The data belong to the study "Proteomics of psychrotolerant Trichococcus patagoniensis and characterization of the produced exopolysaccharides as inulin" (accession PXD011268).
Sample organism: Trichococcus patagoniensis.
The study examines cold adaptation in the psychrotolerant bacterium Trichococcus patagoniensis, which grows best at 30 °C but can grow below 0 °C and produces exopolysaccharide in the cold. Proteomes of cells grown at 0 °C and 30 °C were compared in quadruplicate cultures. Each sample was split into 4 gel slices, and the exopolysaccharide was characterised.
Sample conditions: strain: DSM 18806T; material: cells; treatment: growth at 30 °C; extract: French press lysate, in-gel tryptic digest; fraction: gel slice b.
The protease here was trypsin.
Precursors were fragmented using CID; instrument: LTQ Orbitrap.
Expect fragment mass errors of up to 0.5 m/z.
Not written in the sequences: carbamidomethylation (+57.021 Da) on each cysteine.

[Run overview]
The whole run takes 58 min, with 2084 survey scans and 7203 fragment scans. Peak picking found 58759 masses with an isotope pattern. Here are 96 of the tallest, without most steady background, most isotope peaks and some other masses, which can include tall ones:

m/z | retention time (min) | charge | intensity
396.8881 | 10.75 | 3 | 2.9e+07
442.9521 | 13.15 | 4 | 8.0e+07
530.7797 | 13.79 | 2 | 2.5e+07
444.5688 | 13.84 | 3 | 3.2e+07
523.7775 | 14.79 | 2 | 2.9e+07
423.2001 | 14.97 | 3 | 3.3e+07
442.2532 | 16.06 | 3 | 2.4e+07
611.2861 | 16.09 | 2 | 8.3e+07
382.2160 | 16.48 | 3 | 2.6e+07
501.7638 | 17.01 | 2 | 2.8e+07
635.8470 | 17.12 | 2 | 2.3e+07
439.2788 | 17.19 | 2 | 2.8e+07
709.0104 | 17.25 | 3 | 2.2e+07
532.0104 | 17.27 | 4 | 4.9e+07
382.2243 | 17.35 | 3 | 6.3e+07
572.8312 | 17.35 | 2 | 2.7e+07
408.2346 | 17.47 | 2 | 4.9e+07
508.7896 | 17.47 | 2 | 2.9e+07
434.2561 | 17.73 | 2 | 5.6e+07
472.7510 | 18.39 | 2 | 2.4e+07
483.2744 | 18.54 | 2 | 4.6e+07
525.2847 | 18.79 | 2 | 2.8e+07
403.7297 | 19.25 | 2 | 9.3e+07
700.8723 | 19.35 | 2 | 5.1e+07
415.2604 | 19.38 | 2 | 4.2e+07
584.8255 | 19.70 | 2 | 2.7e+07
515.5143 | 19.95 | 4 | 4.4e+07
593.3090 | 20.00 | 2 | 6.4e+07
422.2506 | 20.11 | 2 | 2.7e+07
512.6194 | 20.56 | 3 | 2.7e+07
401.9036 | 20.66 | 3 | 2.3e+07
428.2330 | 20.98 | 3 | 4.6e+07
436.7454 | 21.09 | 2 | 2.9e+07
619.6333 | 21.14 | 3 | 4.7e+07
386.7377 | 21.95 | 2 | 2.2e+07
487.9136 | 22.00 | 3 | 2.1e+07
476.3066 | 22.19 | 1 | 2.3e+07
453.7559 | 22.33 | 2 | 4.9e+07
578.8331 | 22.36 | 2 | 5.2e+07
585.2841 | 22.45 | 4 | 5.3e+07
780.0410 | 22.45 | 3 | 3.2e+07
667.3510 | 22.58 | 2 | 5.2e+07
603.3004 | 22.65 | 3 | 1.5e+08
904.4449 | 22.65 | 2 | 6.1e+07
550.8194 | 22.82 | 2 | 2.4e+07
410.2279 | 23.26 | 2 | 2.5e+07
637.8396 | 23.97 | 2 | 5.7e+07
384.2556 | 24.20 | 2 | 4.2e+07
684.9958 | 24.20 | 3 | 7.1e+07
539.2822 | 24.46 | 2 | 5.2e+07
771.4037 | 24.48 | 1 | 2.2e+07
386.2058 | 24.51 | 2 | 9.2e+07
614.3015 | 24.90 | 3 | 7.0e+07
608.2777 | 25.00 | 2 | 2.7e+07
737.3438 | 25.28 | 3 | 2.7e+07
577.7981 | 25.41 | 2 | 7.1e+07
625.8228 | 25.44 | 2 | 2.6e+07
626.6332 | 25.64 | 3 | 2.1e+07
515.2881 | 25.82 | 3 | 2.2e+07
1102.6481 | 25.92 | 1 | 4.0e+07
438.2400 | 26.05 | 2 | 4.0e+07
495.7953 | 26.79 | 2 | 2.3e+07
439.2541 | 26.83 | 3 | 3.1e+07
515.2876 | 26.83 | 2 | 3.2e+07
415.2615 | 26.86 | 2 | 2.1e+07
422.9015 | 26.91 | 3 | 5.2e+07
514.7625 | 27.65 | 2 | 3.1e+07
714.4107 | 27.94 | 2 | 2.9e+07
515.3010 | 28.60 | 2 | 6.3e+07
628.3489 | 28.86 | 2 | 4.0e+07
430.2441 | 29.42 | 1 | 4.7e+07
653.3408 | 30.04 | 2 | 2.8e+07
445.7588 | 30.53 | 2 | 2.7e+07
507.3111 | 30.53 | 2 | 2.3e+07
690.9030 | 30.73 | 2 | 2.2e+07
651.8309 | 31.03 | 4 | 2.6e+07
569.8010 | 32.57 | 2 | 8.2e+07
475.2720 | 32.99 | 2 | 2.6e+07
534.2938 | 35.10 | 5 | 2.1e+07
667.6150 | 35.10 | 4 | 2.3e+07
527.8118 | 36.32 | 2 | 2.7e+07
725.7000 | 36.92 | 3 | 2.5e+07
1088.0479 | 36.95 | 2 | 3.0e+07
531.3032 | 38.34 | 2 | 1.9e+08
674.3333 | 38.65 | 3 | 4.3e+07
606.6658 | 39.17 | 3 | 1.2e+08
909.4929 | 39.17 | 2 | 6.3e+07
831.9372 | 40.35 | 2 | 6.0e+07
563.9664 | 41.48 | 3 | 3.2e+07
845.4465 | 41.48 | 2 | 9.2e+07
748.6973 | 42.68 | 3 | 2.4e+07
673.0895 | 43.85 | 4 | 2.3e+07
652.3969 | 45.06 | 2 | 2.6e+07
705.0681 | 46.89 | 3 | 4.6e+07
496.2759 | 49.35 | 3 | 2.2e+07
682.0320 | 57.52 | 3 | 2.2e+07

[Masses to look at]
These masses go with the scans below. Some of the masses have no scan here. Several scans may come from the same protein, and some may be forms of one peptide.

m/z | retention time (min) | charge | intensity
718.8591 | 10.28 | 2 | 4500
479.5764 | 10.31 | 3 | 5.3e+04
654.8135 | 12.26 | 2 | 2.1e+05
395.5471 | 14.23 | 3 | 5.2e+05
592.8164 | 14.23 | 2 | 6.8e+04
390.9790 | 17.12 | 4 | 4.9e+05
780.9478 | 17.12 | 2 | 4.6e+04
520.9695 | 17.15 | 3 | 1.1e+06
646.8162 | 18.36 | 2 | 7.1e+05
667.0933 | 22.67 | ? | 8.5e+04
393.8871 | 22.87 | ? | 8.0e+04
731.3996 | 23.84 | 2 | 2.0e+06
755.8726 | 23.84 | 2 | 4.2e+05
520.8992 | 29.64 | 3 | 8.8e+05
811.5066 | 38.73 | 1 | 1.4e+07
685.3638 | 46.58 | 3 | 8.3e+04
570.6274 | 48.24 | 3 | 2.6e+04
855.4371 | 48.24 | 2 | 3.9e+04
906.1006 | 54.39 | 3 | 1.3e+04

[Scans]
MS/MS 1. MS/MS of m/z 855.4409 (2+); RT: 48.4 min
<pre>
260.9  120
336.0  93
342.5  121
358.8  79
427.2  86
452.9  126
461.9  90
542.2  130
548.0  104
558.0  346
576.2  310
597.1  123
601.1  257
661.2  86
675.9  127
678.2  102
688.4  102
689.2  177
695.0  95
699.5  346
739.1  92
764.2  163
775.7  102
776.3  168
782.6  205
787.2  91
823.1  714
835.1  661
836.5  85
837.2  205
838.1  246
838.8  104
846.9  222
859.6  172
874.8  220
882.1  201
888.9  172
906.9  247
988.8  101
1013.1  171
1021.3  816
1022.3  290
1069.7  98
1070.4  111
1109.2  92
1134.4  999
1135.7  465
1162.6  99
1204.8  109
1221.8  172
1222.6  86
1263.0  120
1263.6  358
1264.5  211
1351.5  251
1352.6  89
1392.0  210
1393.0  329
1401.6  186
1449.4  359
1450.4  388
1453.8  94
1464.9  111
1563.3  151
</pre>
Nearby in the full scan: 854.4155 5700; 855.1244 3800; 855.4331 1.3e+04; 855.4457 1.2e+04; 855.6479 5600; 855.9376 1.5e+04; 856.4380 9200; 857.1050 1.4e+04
Best match: M[+15.9949]LGEEIDAAYLELVK
Probability: 0.99
From: Phosphoglucomutase (C8U37_106131, A0A2T5IMG8)
Ions assigned: 1134.4 = y10, 1021.3 = y9, 835.1 = y7, 1449.4 = y13, 1263.6 = y11, 558.0 = b5-H2O, 1393.0 = y12, 576.2 = b5, 1022.3 = y9 isotope, 601.1 = y5, 1351.5 = b12, 1264.5 = y11 isotope, 689.2 = b6, 764.2 = y6, 260.9 = b2, 548.0 = a5, 1109.2 = b10, 1352.6 = b12 isotope, 661.2 = a6, 358.8 = y3

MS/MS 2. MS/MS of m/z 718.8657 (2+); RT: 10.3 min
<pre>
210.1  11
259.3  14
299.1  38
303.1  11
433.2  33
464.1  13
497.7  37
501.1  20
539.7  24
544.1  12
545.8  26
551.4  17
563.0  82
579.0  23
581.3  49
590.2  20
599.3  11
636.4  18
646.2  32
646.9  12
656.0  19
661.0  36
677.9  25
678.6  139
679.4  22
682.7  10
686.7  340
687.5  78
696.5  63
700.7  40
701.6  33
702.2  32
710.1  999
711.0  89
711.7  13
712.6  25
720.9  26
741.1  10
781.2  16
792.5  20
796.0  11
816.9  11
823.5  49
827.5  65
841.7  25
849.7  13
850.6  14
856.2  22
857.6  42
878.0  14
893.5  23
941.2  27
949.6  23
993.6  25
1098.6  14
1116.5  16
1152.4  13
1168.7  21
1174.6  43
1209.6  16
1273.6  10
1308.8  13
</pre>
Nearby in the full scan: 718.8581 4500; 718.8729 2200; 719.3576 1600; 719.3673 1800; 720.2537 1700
Best match: QVSQTTNDLM[+15.9949]RK
Probability: 0.99
From: Uncharacterized protein YaaN involved in tellurite resistance (C8U37_101131, A0A2T5IR40)
Ions assigned: 710.1 = precursor-H2O++, 678.6 = y5, 563.0 = y4, 497.7 = y8++, 433.2 = y3-NH3, 893.5 = y7, 679.4 = y5 isotope, 856.2 = b8-H2O, 792.5 = y6

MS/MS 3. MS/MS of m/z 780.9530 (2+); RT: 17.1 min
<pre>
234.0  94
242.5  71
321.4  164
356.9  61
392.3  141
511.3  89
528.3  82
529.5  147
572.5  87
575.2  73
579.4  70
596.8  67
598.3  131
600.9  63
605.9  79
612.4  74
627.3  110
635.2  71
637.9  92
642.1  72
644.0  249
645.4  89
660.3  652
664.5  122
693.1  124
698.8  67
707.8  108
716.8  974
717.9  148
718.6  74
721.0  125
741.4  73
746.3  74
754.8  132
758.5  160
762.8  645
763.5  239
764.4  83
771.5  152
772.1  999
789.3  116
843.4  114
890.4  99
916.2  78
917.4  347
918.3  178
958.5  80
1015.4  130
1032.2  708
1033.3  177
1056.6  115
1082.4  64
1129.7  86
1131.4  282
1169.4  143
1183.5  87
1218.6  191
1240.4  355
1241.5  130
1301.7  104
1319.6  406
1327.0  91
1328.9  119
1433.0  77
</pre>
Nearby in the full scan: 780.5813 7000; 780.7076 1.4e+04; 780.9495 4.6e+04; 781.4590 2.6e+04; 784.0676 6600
Best match: KLTSVDKANVLASSK
Probability: 0.99
From: 3-isopropylmalate dehydrogenase (leuB, A0A2T5IAW4)
Ions assigned: 716.8 = y14++, 1032.2 = y10, 660.3 = y13++, 1319.6 = y13, 1240.4 = b12, 917.4 = y9, 1131.4 = y11, 644.0 = b6, 1218.6 = y12, 918.3 = y9 isotope, 1033.3 = y10 isotope, 1169.4 = b11, 1015.4 = y10-NH3, 1241.5 = b12 isotope, 789.3 = y8, 1056.6 = b10, 843.4 = b8, 707.8 = b14++ or y14-H2O++, 234.0 = y2, 511.3 = b5-H2O

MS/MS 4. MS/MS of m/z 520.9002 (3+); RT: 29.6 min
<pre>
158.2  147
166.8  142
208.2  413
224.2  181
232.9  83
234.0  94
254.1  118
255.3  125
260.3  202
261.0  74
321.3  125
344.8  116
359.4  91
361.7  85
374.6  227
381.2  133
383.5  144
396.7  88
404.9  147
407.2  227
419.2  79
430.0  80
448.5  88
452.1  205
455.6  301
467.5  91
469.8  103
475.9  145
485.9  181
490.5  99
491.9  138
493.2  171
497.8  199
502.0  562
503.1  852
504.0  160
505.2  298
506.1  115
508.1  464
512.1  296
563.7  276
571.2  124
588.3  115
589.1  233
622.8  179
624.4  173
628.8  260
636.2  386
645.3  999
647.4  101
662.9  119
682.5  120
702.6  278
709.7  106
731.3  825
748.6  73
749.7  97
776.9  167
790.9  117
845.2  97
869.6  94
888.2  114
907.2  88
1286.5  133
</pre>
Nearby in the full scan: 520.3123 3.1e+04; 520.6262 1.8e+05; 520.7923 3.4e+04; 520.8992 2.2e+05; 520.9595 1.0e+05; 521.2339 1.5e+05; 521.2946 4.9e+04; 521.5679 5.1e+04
Best match: no reliable match

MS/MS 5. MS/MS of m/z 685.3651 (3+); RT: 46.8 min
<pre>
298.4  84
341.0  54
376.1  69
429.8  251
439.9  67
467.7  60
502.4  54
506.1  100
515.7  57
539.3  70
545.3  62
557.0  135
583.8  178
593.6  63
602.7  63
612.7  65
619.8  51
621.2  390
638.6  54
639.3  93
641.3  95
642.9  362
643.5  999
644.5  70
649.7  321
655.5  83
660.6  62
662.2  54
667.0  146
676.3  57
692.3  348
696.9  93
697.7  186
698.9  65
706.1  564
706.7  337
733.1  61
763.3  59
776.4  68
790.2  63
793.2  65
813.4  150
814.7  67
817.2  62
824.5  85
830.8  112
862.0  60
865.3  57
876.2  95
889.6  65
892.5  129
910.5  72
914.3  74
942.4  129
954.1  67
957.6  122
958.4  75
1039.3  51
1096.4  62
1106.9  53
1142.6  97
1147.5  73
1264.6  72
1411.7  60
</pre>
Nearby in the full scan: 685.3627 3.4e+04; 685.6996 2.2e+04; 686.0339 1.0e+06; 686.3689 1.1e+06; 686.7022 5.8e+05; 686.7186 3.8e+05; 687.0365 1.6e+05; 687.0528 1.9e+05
Best match: SDIVHLNWFEGIPAGGTLK
Probability: 0.90
From: Glycosyltransferase involved in cell wall biosynthesis (C8U37_10241, A0A2T5IQ42)
Ions assigned: 643.5 = y7, 706.1 = b12++, 621.2 = b10++, 649.7 = b11++, 697.7 = b12-NH3++ or b12-H2O++, 813.4 = y9, 557.0 = b9++, 942.4 = y10, 644.5 = y7 isotope, 790.2 = b14++, 545.3 = y11++, 1411.7 = b12

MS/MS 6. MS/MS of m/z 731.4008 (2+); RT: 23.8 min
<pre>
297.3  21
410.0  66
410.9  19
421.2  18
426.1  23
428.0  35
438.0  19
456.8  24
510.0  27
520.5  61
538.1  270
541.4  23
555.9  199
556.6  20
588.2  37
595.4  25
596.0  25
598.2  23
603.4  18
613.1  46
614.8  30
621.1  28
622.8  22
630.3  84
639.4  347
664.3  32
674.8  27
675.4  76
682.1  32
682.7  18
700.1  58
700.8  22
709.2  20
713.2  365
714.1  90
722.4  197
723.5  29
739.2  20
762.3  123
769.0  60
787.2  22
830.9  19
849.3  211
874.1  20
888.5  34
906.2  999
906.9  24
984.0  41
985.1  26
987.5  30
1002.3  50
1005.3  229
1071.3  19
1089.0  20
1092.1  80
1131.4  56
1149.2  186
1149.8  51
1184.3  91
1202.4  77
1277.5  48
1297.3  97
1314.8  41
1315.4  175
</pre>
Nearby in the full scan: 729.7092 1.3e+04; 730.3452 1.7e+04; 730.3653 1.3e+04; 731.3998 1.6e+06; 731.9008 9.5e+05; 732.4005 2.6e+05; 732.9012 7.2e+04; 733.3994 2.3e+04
Best match: ALQGSVGSSSQSLLK
Probability: 0.99
From: Oligopeptidase F (C8U37_10175, A0A2T5IR12)
Ions assigned: 906.2 = y9, 639.4 = y13++, 538.1 = b6-H2O, 1005.3 = y10, 849.3 = y8, 555.9 = b6, 722.4 = precursor-H2O++, 1149.2 = y12, 1315.4 = b14, 762.3 = y7, 1297.3 = b14-H2O, 1184.3 = b13-H2O, 630.3 = y13-H2O++, 1202.4 = b13, 675.4 = y6, 700.1 = b8, 1131.4 = y12-H2O, 1002.3 = b11, 1277.5 = y13, 613.1 = b7, 588.2 = y5, 682.1 = b8-H2O, 987.5 = y10-H2O, 596.0 = b7-NH3, 456.8 = b5, 787.2 = b9, 874.1 = b10, 1071.3 = b12-H2O

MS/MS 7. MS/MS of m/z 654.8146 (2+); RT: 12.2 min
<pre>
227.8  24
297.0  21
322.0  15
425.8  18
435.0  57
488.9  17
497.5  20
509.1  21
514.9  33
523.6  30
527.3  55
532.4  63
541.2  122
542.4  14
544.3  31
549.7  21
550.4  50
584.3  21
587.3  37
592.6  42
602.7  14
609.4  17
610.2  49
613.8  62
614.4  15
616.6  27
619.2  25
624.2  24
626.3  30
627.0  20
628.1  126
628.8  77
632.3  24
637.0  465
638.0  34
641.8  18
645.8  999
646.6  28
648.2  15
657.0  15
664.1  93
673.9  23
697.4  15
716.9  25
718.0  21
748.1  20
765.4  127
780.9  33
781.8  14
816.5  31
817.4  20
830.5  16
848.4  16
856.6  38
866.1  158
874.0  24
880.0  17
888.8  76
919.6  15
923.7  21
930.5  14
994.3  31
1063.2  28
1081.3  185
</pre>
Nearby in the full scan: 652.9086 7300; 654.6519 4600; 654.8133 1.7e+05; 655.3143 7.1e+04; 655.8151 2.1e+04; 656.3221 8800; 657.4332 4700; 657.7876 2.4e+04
Compared with scan 2, this peptide measures about 128.10 Da lighter. Moved by the same mass: that scan's y4 to 435.0 (y3 here), y6 to 664.1 (y5 here), y7 to 765.4 (y6 here).
Best match: QVSQTTNDLM[+15.9949]R
Probability: 0.99
From: Uncharacterized protein YaaN involved in tellurite resistance (C8U37_101131, A0A2T5IR40)
Ions assigned: 645.8 = precursor-H2O++, 1081.3 = y9, 866.1 = y7, 765.4 = y6, 628.1 = b6-NH3, 541.2 = y9++, 664.1 = y5, 435.0 = y3, 994.3 = y8, 297.0 = b3-H2O, 748.1 = y6-NH3, 322.0 = y2

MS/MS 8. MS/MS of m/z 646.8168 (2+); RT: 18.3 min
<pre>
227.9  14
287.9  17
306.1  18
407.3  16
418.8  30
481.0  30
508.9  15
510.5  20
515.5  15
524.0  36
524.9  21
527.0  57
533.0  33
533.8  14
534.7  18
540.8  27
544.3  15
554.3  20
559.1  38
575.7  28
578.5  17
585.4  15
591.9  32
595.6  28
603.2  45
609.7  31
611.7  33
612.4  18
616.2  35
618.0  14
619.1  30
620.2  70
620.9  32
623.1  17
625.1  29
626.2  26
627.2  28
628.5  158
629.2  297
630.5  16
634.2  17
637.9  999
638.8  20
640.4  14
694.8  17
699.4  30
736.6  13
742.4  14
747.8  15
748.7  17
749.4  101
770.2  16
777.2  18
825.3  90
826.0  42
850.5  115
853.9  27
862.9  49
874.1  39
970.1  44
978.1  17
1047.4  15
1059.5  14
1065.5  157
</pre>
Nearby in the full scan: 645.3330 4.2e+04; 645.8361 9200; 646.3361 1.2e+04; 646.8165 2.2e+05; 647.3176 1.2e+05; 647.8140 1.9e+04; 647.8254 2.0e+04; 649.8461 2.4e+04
Compared with scan 7, the neutral mass is about 16.00 Da lighter. Shifted by that mass: that scan's y6 to 749.4, y7 to 850.5, y9 to 1065.5.
Best match: QVSQTTNDLMR
Probability: 0.99
From: Uncharacterized protein YaaN involved in tellurite resistance (C8U37_101131, A0A2T5IR40)
Ions assigned: 637.9 = precursor-H2O++, 628.5 = b6-NH3, 1065.5 = y9, 850.5 = y7, 749.4 = y6, 627.2 = b6-H2O

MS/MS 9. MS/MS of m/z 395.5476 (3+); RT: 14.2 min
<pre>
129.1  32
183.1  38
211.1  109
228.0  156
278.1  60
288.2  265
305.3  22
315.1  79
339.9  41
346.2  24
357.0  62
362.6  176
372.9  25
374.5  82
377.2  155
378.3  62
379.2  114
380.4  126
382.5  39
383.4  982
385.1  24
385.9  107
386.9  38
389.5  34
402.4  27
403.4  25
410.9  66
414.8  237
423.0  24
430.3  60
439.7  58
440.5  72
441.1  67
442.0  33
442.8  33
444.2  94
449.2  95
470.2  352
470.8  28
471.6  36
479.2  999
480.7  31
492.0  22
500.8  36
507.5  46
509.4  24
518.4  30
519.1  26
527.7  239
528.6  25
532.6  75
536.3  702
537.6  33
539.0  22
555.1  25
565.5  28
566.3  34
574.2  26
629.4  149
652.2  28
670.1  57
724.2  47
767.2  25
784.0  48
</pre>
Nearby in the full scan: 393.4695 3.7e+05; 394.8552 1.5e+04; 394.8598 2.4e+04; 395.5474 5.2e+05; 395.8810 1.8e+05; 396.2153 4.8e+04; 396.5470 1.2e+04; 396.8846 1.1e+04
Best match: LNEAKPEDLR
Probability: 0.99
From: Uncharacterized protein YaaN involved in tellurite resistance (C8U37_101131, A0A2T5IR40)
Ions assigned: 479.2 = y8++, 536.3 = y9++, 470.2 = y8-H2O++, 288.2 = y2, 414.8 = y7++, 228.0 = b2, 629.4 = y5, 379.2 = y6++, 211.1 = b2-NH3, 449.2 = b8++

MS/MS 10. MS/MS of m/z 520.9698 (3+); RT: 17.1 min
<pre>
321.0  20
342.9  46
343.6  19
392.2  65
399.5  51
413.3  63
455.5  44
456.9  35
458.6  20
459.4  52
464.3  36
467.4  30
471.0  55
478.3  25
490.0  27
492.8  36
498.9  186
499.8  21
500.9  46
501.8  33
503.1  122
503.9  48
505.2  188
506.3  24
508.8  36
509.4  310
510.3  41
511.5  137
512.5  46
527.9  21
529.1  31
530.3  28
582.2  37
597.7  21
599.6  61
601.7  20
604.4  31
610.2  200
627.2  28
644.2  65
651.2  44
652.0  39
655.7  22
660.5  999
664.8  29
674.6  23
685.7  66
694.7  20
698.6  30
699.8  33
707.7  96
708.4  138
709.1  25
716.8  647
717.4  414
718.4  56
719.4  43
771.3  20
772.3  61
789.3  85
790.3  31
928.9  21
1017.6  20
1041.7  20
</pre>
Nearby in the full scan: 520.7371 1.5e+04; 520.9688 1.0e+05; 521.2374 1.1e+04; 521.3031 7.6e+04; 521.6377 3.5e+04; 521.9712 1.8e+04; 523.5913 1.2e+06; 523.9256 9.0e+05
The same neutral mass as scan 3, in a different charge state and at about the same time. The peaks in common include scan 3's b6, y8, y13++ and y14++.
Best match: KLTSVDKANVLASSK
Probability: 0.99
From: 3-isopropylmalate dehydrogenase (leuB, A0A2T5IAW4)
Ions assigned: 660.5 = y13++, 716.8 = y14++, 610.2 = y12++, 505.2 = y5, 707.7 = b14++ or y14-H2O++, 789.3 = y8, 392.2 = y4, 644.2 = b6, 772.3 = b7, 790.3 = y8 isotope, 506.3 = y5 isotope, 321.0 = y3

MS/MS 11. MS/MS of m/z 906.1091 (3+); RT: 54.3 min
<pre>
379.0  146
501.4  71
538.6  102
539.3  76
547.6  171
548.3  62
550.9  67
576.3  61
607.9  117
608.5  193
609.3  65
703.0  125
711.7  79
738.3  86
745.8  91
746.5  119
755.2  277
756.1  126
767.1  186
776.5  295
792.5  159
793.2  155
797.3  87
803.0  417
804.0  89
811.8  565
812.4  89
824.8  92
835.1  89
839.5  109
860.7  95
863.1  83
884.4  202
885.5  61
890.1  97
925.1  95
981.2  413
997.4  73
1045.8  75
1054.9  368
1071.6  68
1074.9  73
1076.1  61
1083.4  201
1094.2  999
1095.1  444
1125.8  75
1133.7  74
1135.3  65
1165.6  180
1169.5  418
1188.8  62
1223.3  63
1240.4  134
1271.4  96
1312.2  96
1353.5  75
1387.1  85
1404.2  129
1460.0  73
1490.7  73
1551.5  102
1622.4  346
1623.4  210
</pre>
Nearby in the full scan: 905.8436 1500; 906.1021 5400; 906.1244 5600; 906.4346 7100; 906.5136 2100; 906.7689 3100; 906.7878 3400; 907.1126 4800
Best match: SLEGNEEALKDAFFAPLEFGTAGM[+15.9949]R
Probability: 0.99
From: Phosphoglucomutase (C8U37_106131, A0A2T5IMG8)
Ions assigned: 1094.2 = y10, 811.8 = b15++, 1095.1 = y10 isotope, 1169.5 = b22++, 803.0 = b15-H2O++, 981.2 = b18++, 1054.9 = b19++, 1622.4 = b15, 776.5 = b14++, 755.2 = y7, 1623.4 = b15 isotope, 884.4 = y8, 1083.4 = b20++, 1165.6 = y21++ or y11, 547.6 = y10++, 379.0 = y3, 756.1 = y7 isotope, 703.0 = b13++, 607.9 = y6, 839.5 = y23+++, 1551.5 = b14, 1312.2 = y12, 1271.4 = b24++, 860.7 = b16++, 738.3 = y7-NH3, 1045.8 = b19-H2O++, 1133.7 = b21++, 997.4 = y9, 1071.6 = b10, 550.9 = y5, 885.5 = y8 isotope

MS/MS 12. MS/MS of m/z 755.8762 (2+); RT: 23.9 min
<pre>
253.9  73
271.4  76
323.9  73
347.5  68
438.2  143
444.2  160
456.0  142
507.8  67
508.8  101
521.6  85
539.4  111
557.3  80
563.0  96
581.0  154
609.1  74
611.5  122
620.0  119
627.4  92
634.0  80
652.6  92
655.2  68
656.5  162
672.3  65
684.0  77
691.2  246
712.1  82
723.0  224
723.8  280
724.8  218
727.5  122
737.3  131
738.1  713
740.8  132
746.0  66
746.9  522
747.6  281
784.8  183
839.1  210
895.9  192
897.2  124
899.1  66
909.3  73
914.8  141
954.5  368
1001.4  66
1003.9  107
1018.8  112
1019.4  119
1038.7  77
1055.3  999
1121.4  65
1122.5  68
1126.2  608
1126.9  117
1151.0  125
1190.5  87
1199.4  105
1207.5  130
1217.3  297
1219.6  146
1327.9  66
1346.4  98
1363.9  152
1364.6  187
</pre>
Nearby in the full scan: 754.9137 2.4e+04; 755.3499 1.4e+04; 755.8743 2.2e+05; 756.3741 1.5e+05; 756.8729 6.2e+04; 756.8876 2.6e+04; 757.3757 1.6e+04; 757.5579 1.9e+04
Best match: GTLIATDNQSTDFK
Probability: 0.99
From: Purine catabolism regulator (C8U37_11818, A0A2T5IEK6)
Ions assigned: 1055.3 = y9, 1126.2 = y10, 746.9 = precursor-H2O++, 954.5 = y8, 1217.3 = b12, 839.1 = y7, 1364.6 = b13, 438.2 = b5-H2O, 456.0 = b5, 727.5 = y13++, 1199.4 = b12-H2O, 1346.4 = b13-H2O, 557.3 = b6, 253.9 = b3-H2O, 655.2 = b7-NH3, 1001.4 = b10, 672.3 = b7

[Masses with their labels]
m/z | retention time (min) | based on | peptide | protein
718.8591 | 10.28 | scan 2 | QVSQTTNDLM[+15.9949]RK | Uncharacterized protein YaaN involved in tellurite resistance (A0A2T5IR40)
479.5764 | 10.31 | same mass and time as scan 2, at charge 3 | QVSQTTNDLM[+15.9949]RK | Uncharacterized protein YaaN involved in tellurite resistance (A0A2T5IR40)
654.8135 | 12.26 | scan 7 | QVSQTTNDLM[+15.9949]R | Uncharacterized protein YaaN involved in tellurite resistance (A0A2T5IR40)
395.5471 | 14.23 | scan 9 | LNEAKPEDLR | Uncharacterized protein YaaN involved in tellurite resistance (A0A2T5IR40)
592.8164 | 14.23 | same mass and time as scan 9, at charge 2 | LNEAKPEDLR | Uncharacterized protein YaaN involved in tellurite resistance (A0A2T5IR40)
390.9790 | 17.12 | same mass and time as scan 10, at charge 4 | KLTSVDKANVLASSK | leuB
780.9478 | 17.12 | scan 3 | KLTSVDKANVLASSK | leuB
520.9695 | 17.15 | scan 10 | KLTSVDKANVLASSK | leuB
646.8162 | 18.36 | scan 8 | QVSQTTNDLMR | Uncharacterized protein YaaN involved in tellurite resistance (A0A2T5IR40)
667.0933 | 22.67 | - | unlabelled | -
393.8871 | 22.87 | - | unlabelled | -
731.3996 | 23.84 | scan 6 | ALQGSVGSSSQSLLK | Oligopeptidase F (A0A2T5IR12)
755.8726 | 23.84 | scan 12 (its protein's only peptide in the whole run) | GTLIATDNQSTDFK | Purine catabolism regulator (A0A2T5IEK6) (rests on one peptide)
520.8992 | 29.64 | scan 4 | unlabelled | -
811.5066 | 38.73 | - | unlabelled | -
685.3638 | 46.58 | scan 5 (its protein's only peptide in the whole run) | SDIVHLNWFEGIPAGGTLK | Glycosyltransferase involved in cell wall biosynthesis (A0A2T5IQ42) (rests on one peptide)
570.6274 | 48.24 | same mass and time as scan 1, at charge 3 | M[+15.9949]LGEEIDAAYLELVK | Phosphoglucomutase (A0A2T5IMG8)
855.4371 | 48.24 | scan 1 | M[+15.9949]LGEEIDAAYLELVK | Phosphoglucomutase (A0A2T5IMG8)
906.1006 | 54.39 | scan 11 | SLEGNEEALKDAFFAPLEFGTAGM[+15.9949]R | Phosphoglucomutase (A0A2T5IMG8)

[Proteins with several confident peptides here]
- Scans 1 and 11: 2 peptides of Phosphoglucomutase (C8U37_106131, A0A2T5IMG8). These scans cover residues 26-50 and 202-216 of its 575 residues.
- Scans 2, 7, 8 and 9: 3 peptides of Uncharacterized protein YaaN involved in tellurite resistance (C8U37_101131, A0A2T5IR40). These scans cover residues 124-133 and 316-327 of its 407 residues.